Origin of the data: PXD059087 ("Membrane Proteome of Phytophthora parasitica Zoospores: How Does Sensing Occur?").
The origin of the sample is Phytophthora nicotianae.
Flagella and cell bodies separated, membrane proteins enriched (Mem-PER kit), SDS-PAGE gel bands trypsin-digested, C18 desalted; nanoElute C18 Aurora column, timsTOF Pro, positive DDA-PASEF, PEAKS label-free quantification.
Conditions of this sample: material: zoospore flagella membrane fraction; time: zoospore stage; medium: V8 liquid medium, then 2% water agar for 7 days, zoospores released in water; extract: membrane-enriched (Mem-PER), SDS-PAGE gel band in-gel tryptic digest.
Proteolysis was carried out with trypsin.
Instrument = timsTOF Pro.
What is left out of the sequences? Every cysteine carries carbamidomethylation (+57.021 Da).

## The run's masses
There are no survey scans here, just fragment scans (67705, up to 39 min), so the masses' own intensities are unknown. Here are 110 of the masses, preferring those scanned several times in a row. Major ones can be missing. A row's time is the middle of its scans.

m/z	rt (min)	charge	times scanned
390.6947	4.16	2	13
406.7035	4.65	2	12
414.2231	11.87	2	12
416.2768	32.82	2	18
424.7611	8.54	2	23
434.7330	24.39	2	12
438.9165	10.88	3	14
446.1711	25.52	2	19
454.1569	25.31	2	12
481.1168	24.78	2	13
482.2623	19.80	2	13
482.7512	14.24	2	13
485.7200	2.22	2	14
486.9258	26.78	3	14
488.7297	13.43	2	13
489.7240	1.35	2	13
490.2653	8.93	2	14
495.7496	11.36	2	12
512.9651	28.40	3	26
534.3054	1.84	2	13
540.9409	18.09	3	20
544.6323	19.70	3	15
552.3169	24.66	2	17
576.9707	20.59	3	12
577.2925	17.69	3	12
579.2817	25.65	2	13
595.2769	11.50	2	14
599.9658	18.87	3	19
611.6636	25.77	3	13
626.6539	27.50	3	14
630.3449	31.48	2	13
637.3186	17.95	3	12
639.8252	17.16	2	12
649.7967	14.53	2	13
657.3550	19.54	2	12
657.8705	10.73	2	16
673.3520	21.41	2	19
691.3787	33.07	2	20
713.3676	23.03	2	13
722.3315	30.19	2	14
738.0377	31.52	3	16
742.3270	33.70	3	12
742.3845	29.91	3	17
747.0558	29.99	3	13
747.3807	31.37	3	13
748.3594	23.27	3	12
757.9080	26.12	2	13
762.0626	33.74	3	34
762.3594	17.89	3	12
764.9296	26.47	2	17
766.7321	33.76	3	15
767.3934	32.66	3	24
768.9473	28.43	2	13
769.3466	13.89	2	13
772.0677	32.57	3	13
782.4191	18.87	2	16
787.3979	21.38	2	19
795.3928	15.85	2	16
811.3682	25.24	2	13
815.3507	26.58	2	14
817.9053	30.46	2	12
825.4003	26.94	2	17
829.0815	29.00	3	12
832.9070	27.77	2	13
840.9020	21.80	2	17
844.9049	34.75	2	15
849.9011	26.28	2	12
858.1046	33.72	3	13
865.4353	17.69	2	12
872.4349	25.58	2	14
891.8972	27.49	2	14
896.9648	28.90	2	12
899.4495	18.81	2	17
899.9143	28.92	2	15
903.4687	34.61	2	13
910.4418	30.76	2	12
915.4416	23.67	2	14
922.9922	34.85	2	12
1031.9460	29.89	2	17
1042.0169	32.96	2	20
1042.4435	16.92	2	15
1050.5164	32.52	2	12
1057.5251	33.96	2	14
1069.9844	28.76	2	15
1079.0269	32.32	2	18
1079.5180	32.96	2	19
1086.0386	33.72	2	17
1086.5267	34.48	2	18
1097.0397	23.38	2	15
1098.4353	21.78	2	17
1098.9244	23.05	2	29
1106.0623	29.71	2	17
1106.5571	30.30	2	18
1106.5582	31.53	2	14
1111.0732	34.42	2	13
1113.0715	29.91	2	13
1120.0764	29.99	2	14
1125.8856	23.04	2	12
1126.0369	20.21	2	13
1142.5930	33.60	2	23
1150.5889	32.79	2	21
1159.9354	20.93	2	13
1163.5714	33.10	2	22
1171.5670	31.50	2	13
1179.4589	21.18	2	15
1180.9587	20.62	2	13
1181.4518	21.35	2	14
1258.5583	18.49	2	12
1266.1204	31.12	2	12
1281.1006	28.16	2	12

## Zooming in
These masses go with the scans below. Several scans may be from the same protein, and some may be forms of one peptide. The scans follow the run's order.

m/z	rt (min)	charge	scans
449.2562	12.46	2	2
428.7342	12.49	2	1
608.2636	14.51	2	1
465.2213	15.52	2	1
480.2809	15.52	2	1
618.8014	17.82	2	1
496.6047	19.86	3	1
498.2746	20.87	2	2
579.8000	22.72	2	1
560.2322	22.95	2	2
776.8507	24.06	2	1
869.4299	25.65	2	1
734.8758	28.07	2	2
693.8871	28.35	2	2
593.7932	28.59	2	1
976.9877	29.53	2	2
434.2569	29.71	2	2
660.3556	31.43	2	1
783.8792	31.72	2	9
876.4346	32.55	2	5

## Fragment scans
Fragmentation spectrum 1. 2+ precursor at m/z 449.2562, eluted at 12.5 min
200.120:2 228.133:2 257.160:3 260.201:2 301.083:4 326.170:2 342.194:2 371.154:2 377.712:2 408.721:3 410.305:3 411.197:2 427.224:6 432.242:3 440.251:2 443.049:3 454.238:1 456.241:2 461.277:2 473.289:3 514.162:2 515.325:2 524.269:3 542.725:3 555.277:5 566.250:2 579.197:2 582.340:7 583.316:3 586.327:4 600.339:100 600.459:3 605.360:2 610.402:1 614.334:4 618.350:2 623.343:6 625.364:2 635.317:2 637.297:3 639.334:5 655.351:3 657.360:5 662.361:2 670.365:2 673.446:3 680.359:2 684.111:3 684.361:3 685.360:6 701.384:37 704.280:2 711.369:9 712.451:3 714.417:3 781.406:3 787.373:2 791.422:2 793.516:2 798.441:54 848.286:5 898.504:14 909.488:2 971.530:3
Interpretation: VPTPLDQK - high
Source protein: EF-hand domain-containing protein (L914_09550, W2N9W7)
Identified fragments: 257.160 = y2-H2O, 326.170 = internal PLD, 342.194 = y6-H2O^2+, 440.251 = precursor-H2O^2+, 524.269 = internal PTPLD, 583.316 = y5-NH3, 600.339 = y5, 623.343 = b6, 684.361 = y6-NH3, 701.384 = y6, 781.406 = y7-NH3, 798.441 = y7

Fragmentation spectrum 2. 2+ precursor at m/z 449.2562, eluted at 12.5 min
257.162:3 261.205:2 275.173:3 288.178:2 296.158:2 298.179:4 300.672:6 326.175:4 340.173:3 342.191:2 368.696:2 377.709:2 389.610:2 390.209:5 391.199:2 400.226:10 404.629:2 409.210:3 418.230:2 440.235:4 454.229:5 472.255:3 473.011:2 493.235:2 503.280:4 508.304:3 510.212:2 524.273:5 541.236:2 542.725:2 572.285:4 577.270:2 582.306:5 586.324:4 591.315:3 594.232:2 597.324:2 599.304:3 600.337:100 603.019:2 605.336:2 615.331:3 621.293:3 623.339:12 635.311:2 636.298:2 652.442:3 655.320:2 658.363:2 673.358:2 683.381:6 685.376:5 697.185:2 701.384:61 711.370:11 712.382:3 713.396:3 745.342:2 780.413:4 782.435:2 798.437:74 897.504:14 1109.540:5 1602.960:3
The same precursor as scan 1 and at about the same time. Shared peaks include scan 1's b6, y5, y6 and y7.
Interpretation: VPTPLDQK - very high
Source protein: EF-hand domain-containing protein (L914_09550, W2N9W7)
Identified fragments: 257.162 = y2-H2O, 275.173 = y2, 298.179 = b3, 300.672 = y5^2+, 342.191 = y6-H2O^2+, 454.229 = internal PLDQ, 503.280 = y4, 508.304 = b5, 524.273 = internal PTPLD, 600.337 = y5, 605.336 = b6-H2O, 623.339 = b6, 683.381 = y6-H2O, 701.384 = y6, 780.413 = y7-H2O, 798.437 = y7, 897.504 = precursor

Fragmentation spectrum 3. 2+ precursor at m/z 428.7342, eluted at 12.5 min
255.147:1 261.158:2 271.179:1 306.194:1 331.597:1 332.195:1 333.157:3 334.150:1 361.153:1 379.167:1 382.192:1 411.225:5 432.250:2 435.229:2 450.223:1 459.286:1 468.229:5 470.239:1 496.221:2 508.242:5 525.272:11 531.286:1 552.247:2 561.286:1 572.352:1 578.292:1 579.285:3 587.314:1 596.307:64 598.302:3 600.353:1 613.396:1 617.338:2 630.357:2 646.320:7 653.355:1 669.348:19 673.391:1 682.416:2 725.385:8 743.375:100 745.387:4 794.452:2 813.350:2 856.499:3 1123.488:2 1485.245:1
Interpretation: IFANYTK - very high
Source protein: 1,3-beta-glucan synthase (L915_13679, W2GER1)
Identified fragments: 261.158 = b2, 332.195 = b3, 333.157 = internal FAN, 411.225 = y3, 496.221 = internal FANY, 508.242 = y4-NH3, 525.272 = y4, 578.292 = y5-H2O, 579.285 = y5-NH3, 596.307 = y5, 743.375 = y6

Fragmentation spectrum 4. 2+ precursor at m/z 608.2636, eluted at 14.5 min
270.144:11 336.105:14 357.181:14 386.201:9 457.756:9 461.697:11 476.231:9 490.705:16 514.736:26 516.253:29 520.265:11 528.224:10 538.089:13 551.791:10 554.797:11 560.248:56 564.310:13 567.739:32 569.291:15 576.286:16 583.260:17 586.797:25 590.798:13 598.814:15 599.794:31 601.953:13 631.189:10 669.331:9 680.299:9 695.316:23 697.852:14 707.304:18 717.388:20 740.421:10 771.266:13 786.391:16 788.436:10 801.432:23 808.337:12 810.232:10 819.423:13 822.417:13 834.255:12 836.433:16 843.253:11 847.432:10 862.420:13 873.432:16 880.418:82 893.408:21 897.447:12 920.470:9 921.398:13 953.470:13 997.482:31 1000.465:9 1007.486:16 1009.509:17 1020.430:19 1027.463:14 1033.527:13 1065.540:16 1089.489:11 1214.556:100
Interpretation: GMM(+15.99)YNEDAIR - low
Source protein: 1,3-beta-glucan synthase (L915_13679, W2GER1), if the peptide is right
Identified fragments: 336.105 = b3, 862.420 = y7-H2O, 880.418 = y7, 1027.463 = y8

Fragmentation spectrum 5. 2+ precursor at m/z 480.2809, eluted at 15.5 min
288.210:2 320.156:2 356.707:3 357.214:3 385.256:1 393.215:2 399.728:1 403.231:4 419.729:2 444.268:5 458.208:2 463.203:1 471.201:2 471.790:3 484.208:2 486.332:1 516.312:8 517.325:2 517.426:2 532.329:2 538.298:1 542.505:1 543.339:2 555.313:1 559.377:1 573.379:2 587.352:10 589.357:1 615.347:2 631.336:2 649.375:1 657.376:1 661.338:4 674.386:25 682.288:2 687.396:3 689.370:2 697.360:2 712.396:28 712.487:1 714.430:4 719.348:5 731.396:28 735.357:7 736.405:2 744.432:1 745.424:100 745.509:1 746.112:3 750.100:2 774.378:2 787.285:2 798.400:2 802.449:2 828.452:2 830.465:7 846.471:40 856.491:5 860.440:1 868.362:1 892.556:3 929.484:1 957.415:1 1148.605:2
Interpretation: no reliable match

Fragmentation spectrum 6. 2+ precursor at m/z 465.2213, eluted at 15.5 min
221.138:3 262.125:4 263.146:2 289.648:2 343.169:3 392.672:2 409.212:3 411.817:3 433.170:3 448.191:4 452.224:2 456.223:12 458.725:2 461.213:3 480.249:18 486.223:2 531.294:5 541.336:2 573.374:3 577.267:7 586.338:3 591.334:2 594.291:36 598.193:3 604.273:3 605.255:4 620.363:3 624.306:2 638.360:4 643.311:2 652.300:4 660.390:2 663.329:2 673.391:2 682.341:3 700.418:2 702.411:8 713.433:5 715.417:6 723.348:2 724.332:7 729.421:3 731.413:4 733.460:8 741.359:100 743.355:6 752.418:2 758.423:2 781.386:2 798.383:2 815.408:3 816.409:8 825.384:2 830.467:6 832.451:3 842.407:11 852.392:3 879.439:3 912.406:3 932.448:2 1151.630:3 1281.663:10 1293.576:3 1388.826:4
Interpretation: STFNAFDK - high
Source protein: EF-hand domain-containing protein (L914_09550, W2N9W7)
Identified fragments: 409.212 = y3, 433.170 = b4-NH3, 456.223 = precursor-H2O^2+, 480.249 = y4, 577.267 = y5-NH3, 594.291 = y5, 723.348 = y6-H2O, 724.332 = y6-NH3, 741.359 = y6, 825.384 = y7-NH3, 842.407 = y7

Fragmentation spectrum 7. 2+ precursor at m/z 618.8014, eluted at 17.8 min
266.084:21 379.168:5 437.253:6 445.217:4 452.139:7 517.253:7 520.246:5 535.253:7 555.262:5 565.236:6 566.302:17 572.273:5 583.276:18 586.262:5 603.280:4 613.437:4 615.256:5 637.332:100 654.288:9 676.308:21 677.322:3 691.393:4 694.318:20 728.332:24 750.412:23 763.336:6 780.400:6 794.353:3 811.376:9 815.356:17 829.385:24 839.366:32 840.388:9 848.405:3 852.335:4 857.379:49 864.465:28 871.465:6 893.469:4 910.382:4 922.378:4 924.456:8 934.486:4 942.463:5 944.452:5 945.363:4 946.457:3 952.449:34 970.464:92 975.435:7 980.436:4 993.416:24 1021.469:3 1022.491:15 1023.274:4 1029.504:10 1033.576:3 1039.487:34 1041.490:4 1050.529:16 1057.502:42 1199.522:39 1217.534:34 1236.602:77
Interpretation: ADGENIAEVYR - very high
Source protein: 1,3-beta-glucan synthase (L915_13679, W2GER1)
Identified fragments: 437.253 = y3, 517.253 = y9-NH3^2+, 566.302 = y4, 583.276 = y10^2+, 637.332 = y5, 654.288 = b7-NH3, 750.412 = y6, 864.465 = y7, 1050.529 = y9

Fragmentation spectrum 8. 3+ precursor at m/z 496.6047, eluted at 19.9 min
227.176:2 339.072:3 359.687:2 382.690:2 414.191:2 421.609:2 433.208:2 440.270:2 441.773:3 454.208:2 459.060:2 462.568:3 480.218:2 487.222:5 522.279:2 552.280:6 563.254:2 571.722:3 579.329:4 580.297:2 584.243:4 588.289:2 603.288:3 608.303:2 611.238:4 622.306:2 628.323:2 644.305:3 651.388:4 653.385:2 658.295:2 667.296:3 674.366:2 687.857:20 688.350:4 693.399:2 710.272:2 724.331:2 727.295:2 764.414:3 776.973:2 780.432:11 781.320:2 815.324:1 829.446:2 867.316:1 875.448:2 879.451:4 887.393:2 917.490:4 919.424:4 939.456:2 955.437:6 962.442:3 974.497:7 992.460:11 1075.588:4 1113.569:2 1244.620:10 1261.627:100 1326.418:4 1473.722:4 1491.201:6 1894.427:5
Interpretation: LISAEGHEIYISR - very high
Source protein: Elongin-C (AM587_10006653, W2IR84)
Identified fragments: 227.176 = b2, 552.280 = y9^2+, 622.306 = y11-H2O^2+, 651.388 = y5, 687.857 = y12^2+, 780.432 = y6, 917.490 = y7, 974.497 = y8, 1113.569 = b10, 1261.627 = y11

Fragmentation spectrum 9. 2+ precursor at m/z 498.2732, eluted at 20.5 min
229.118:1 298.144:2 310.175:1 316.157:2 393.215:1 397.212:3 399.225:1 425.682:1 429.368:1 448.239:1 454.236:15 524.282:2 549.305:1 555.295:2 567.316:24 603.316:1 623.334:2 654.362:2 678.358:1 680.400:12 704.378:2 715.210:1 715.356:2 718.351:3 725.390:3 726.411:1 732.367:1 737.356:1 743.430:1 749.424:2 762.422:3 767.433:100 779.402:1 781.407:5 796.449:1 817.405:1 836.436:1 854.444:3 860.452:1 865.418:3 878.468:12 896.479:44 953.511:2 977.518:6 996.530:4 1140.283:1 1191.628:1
Interpretation: VESILGSYK - very high
Source protein: 1,3-beta-glucan synthase (L915_13679, W2GER1)
Identified fragments: 229.118 = b2, 298.144 = b3-H2O, 310.175 = y2, 397.212 = y3, 454.236 = y4, 549.305 = y5-H2O, 567.316 = y5, 680.400 = y6, 749.424 = y7-H2O, 767.433 = y7, 878.468 = y8-H2O, 896.479 = y8

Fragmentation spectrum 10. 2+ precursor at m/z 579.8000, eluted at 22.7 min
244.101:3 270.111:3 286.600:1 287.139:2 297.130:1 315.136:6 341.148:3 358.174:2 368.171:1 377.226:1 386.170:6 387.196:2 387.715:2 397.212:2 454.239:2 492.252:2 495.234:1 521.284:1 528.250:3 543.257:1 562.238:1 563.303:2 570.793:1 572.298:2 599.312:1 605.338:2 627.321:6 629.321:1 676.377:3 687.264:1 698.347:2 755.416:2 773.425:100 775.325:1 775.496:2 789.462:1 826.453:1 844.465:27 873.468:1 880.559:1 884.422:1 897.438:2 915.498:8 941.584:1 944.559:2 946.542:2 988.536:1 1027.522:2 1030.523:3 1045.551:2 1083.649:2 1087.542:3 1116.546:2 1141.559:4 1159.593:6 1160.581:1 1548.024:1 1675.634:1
Interpretation: AGDAAPALDMVK - very high
Source protein: Elongin-C (AM587_10006653, W2IR84)
Identified fragments: 287.139 = a4, 315.136 = b4, 358.174 = a5, 377.226 = y3, 386.170 = b5, 397.212 = internal PALD, 492.252 = y4, 528.250 = internal PALDM, 570.793 = precursor-H2O^2+, 605.338 = y5, 627.321 = internal PALDMV, 676.377 = y6, 755.416 = y7-H2O, 773.425 = y7, 826.453 = y8-H2O, 844.465 = y8, 915.498 = y9, 1030.523 = y10, 1087.542 = y11

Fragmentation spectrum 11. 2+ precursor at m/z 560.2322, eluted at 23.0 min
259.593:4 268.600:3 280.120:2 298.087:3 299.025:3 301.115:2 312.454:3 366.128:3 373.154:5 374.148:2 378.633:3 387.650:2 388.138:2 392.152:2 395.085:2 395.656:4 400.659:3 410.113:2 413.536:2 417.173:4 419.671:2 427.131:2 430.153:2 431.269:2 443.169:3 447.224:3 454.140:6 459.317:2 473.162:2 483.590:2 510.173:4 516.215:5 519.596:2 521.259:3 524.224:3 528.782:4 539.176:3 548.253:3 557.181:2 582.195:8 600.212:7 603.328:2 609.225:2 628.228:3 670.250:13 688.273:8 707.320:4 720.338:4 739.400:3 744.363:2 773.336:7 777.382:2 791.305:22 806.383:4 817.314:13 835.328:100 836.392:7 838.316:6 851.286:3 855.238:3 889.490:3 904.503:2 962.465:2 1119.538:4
Interpretation: not identified

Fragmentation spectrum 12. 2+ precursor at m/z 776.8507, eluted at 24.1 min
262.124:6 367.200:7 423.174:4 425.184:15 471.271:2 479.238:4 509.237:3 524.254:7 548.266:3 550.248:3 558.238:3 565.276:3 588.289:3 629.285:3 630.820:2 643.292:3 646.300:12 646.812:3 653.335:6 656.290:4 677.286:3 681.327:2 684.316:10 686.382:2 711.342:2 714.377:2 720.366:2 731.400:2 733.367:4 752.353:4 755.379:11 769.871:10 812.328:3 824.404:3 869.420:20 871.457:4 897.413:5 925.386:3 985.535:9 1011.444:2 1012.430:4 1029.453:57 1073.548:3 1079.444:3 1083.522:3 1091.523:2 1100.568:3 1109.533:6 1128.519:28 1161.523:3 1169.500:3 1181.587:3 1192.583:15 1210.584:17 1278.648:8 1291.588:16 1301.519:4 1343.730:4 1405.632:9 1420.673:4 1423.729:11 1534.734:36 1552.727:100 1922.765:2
Interpretation: FNYVCTCQIYGK - very high
Source protein: 1,3-beta-glucan synthase (L915_13679, W2GER1)
Identified fragments: 367.200 = y3, 423.174 = internal YVC, 425.184 = b3, 524.254 = b4, 646.300 = y10^2+, 869.420 = y7, 1011.444 = y8-H2O, 1012.430 = y8-NH3, 1029.453 = y8, 1128.519 = y9, 1291.588 = y10, 1405.632 = y11

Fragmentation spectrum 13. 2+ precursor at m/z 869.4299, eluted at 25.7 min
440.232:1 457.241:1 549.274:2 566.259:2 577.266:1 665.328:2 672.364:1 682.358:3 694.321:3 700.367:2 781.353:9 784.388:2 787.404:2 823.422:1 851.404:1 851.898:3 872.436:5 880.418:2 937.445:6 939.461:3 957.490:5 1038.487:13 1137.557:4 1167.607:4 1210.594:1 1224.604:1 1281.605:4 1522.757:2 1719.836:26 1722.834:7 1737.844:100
Interpretation: QSQLGSVTGVSGADFER - very high
Source protein: 1,3-beta-glucan synthase (L915_13679, W2GER1)
Identified fragments: 457.241 = b4, 566.259 = y4, 682.358 = b7-H2O, 694.321 = y6, 700.367 = b7, 781.353 = y7, 784.388 = b8-NH3, 880.418 = y8, 937.445 = y9, 957.490 = b10, 1038.487 = y10, 1137.557 = y11, 1224.604 = y12, 1281.605 = y13, 1522.757 = y15, 1737.844 = precursor

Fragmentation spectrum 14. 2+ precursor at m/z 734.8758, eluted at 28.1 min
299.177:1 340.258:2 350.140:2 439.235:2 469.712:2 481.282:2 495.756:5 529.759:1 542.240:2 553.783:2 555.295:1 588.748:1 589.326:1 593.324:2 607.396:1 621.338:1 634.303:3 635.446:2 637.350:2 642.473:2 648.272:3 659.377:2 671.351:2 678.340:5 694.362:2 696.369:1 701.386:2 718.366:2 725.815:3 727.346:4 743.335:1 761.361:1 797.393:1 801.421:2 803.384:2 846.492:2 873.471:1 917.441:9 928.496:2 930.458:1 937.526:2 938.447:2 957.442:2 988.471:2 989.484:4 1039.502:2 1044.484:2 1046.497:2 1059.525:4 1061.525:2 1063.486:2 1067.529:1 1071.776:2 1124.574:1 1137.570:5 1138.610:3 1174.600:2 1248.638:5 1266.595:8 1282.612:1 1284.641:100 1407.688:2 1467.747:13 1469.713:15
Interpretation: unassigned

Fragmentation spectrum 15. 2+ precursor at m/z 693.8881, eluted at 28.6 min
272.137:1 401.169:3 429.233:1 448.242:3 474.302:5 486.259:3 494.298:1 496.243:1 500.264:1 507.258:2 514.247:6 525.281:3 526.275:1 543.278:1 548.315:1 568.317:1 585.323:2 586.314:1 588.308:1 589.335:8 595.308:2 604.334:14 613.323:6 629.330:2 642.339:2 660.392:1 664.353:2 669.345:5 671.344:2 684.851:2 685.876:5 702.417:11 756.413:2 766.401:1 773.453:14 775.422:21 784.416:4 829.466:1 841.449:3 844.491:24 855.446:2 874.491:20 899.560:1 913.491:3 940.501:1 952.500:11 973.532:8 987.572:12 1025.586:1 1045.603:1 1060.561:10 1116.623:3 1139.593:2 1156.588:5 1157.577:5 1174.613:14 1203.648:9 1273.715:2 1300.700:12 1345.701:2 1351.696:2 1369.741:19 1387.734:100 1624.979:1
Interpretation: LVNSEAALDIVSR - very high
Source protein: 1,3-beta-glucan synthase (L915_13679, W2GER1)
Identified fragments: 474.302 = y4, 543.278 = b5, 589.335 = y5, 702.417 = y6, 773.453 = y7, 844.491 = y8, 973.532 = y9, 1060.561 = y10, 1156.588 = y11-H2O, 1157.577 = y11-NH3, 1174.613 = y11

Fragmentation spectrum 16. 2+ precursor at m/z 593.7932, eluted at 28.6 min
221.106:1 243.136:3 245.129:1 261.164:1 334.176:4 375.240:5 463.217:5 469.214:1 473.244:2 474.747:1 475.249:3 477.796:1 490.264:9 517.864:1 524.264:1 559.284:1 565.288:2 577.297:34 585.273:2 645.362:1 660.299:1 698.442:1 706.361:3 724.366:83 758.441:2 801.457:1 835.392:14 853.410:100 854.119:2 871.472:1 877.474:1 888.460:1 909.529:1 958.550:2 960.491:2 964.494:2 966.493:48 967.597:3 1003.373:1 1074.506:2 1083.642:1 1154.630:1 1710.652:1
Interpretation: GYIEFSDLSR - very high
Source protein: EF-hand domain-containing protein (L914_09550, W2N9W7)
Identified fragments: 243.136 = internal IE, 245.129 = y2-NH3, 334.176 = b3, 375.240 = y3, 463.217 = b4, 474.747 = y8-H2O^2+, 490.264 = y4, 559.284 = y5-H2O, 565.288 = y9^2+, 577.297 = y5, 706.361 = y6-H2O, 724.366 = y6, 835.392 = y7-H2O, 853.410 = y7, 966.493 = y8

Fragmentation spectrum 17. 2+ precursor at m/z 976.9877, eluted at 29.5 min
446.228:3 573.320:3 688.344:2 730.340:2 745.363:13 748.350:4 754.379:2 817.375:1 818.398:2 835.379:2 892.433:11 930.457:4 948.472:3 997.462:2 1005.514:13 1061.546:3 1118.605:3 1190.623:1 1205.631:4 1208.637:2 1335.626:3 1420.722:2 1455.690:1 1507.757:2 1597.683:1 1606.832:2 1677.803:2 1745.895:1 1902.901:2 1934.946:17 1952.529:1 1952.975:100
Interpretation: TSSAVSSQSILFGDGNNLR - very high
Source protein: EF-hand domain-containing protein (L914_09550, W2N9W7)
Identified fragments: 446.228 = b5, 573.320 = y5, 688.344 = y6, 730.340 = b8-H2O, 745.363 = y7, 748.350 = b8, 754.379 = y14^2+, 817.375 = b9-H2O, 835.379 = b9, 892.433 = y8, 930.457 = b10-H2O, 948.472 = b10, 1005.514 = y9, 1061.546 = b11, 1118.605 = y10, 1190.623 = b12-H2O, 1205.631 = y11, 1208.637 = b12, 1420.722 = y13, 1507.757 = y14, 1606.832 = y15, 1952.975 = precursor

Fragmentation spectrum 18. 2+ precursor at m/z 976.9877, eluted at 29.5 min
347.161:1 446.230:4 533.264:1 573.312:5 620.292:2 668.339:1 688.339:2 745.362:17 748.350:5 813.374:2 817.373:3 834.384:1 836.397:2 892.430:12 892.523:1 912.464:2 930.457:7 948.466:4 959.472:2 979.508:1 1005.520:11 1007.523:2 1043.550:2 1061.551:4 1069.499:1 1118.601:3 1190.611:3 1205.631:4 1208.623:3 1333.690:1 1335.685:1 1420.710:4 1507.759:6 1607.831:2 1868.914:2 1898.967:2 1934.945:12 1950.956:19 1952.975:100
The same precursor as scan 17 and at about the same time. Recurring here: scan 17's y5, y6, y7, y8, y9, y10, y11 and y14.
Interpretation: TSSAVSSQSILFGDGNNLR - very high
Source protein: EF-hand domain-containing protein (L914_09550, W2N9W7)
Identified fragments: 347.161 = b4, 446.230 = b5, 533.264 = b6, 573.312 = y5, 620.292 = b7, 688.339 = y6, 745.362 = y7, 748.350 = b8, 817.373 = b9-H2O, 892.430 = y8, 930.457 = b10-H2O, 948.466 = b10, 1005.520 = y9, 1043.550 = b11-H2O, 1061.551 = b11, 1118.601 = y10, 1190.611 = b12-H2O, 1205.631 = y11, 1208.623 = b12, 1333.690 = y12, 1507.759 = y14, 1952.975 = precursor

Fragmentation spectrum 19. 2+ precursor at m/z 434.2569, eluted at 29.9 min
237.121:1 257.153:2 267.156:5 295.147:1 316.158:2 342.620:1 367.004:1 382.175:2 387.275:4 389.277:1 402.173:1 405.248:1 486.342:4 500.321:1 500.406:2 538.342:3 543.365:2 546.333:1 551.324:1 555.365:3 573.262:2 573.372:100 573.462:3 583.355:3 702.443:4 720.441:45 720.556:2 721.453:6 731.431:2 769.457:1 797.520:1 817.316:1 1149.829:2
Interpretation: FFSVLVR - very high
Source protein: 1,3-beta-glucan synthase (L915_13679, W2GER1)
Identified fragments: 295.147 = b2, 382.175 = b3, 387.275 = y3, 486.342 = y4, 555.365 = y5-H2O, 573.372 = y5, 702.443 = y6-H2O, 720.441 = y6

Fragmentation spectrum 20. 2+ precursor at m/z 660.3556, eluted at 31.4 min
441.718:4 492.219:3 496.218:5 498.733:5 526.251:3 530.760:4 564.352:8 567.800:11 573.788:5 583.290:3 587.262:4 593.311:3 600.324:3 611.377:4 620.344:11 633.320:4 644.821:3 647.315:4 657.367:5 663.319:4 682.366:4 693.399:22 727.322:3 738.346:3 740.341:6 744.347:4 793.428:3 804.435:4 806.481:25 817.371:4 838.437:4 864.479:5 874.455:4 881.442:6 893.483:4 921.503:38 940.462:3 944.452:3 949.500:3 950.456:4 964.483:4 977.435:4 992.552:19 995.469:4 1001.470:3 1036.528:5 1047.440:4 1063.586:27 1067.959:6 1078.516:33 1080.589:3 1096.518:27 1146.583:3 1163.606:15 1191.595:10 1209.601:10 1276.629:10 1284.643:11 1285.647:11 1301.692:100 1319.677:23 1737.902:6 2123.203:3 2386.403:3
Interpretation: QQAADLEYLLR - very high
Source protein: 1,3-beta-glucan synthase (L915_13679, W2GER1)
Identified fragments: 496.218 = b5-H2O, 564.352 = y4, 693.399 = y5, 738.346 = b7-H2O, 806.481 = y6, 921.503 = y7, 992.552 = y8, 1063.586 = y9

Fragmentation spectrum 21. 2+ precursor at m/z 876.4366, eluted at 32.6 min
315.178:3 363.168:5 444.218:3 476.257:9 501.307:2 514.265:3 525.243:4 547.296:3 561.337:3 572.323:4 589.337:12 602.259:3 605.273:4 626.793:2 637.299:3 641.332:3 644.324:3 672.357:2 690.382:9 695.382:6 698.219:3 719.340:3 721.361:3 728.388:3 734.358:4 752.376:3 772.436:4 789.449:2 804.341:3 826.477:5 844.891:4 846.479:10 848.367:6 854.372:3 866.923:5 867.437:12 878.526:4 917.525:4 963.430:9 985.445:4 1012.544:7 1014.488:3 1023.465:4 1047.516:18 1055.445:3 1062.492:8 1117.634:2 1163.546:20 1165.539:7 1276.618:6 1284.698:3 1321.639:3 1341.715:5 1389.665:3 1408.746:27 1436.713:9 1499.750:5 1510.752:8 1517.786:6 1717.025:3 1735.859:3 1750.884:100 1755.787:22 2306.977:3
Interpretation: AYQLLTVDNFDAEPR - very high
Source protein: 1,3-beta-glucan synthase (L915_13679, W2GER1)
Identified fragments: 363.168 = b3, 476.257 = b4, 572.323 = b5-NH3, 589.337 = b5, 690.382 = b6, 734.358 = y6, 772.436 = b7-NH3, 789.449 = b7, 867.437 = precursor-H2O^2+, 963.430 = y8, 1062.492 = y9, 1163.546 = y10, 1276.618 = y11, 1499.750 = y13-H2O, 1517.786 = y13

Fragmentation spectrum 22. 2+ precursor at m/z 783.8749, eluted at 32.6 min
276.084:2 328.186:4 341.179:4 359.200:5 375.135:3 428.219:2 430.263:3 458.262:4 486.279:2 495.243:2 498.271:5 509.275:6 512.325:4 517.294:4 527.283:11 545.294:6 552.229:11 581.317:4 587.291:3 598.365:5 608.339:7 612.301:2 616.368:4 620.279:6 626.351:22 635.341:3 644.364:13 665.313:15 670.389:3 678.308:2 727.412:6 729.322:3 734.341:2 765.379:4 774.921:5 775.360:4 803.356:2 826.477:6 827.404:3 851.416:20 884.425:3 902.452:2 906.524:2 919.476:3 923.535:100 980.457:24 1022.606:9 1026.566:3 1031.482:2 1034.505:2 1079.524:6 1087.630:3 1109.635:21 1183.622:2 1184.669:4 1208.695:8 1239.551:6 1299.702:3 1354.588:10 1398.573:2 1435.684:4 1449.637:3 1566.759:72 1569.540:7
Interpretation: VIDCVESVLNCMK - very high
Source protein: 1,3-beta-glucan synthase (L915_13679, W2GER1)
Identified fragments: 328.186 = b3, 375.135 = internal DCV, 552.229 = y4, 587.291 = b5, 620.279 = y10^2+, 665.313 = y5, 734.341 = y12^2+, 775.360 = precursor-NH3^2+, 803.356 = b7, 851.416 = y7, 884.425 = b8-H2O, 980.457 = y8, 1079.524 = y9, 1239.551 = y10, 1354.588 = y11, 1449.637 = y12-H2O
Apparently also in the isolation window: TGSIVSVPVGPEVLGR, 2+, precursor 783.94. Ions: 458.262 = b5, 545.294 = b6, 644.364 = b7, 670.389 = y6, 727.412 = y7, 826.477 = y8, 923.535 = y9, 1022.606 = y10, 1109.635 = y11

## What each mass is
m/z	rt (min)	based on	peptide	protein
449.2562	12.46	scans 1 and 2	VPTPLDQK	EF-hand domain-containing protein (W2N9W7)
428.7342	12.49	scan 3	IFANYTK	1,3-beta-glucan synthase (W2GER1)
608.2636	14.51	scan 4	GMM(+15.99)YNEDAIR (uncertain)	1,3-beta-glucan synthase (W2GER1), if the peptide is right
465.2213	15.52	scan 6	STFNAFDK	EF-hand domain-containing protein (W2N9W7)
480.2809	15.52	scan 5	no label	-
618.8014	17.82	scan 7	ADGENIAEVYR	1,3-beta-glucan synthase (W2GER1)
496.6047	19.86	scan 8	LISAEGHEIYISR	Elongin-C (W2IR84)
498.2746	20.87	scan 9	VESILGSYK	1,3-beta-glucan synthase (W2GER1)
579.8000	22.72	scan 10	AGDAAPALDMVK	Elongin-C (W2IR84)
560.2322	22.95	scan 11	no label	-
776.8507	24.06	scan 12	FNYVCTCQIYGK	1,3-beta-glucan synthase (W2GER1)
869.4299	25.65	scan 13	QSQLGSVTGVSGADFER	1,3-beta-glucan synthase (W2GER1)
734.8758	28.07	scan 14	no label	-
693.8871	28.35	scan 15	LVNSEAALDIVSR	1,3-beta-glucan synthase (W2GER1)
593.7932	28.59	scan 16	GYIEFSDLSR	EF-hand domain-containing protein (W2N9W7)
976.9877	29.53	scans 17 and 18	TSSAVSSQSILFGDGNNLR	EF-hand domain-containing protein (W2N9W7)
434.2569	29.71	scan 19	FFSVLVR	1,3-beta-glucan synthase (W2GER1)
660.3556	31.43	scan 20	QQAADLEYLLR	1,3-beta-glucan synthase (W2GER1)
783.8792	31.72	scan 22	VIDCVESVLNCMK	1,3-beta-glucan synthase (W2GER1)
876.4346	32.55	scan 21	AYQLLTVDNFDAEPR	1,3-beta-glucan synthase (W2GER1)

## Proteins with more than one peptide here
- Scans 1, 2, 6, 16, 17 and 18: 4 peptides of EF-hand domain-containing protein (L914_09550, W2N9W7). These scans cover residues 67-74, 116-123, 127-136 and 211-229 of its 325 residues.
- Scans 3, 7, 9, 12, 13, 15, 19, 20, 21 and 22: 10 peptides of 1,3-beta-glucan synthase (L915_13679, W2GER1). These scans cover residues 208-214, 835-851, 951-959, 1036-1048, 1088-1115, 1269-1280, 1287-1297 and 1320-1337 of its 2026 residues. Scan 4 may belong here too.
- Scans 8 and 10: 2 peptides of Elongin-C (AM587_10006653, W2IR84). These scans cover residues 5-29 of its 105 residues.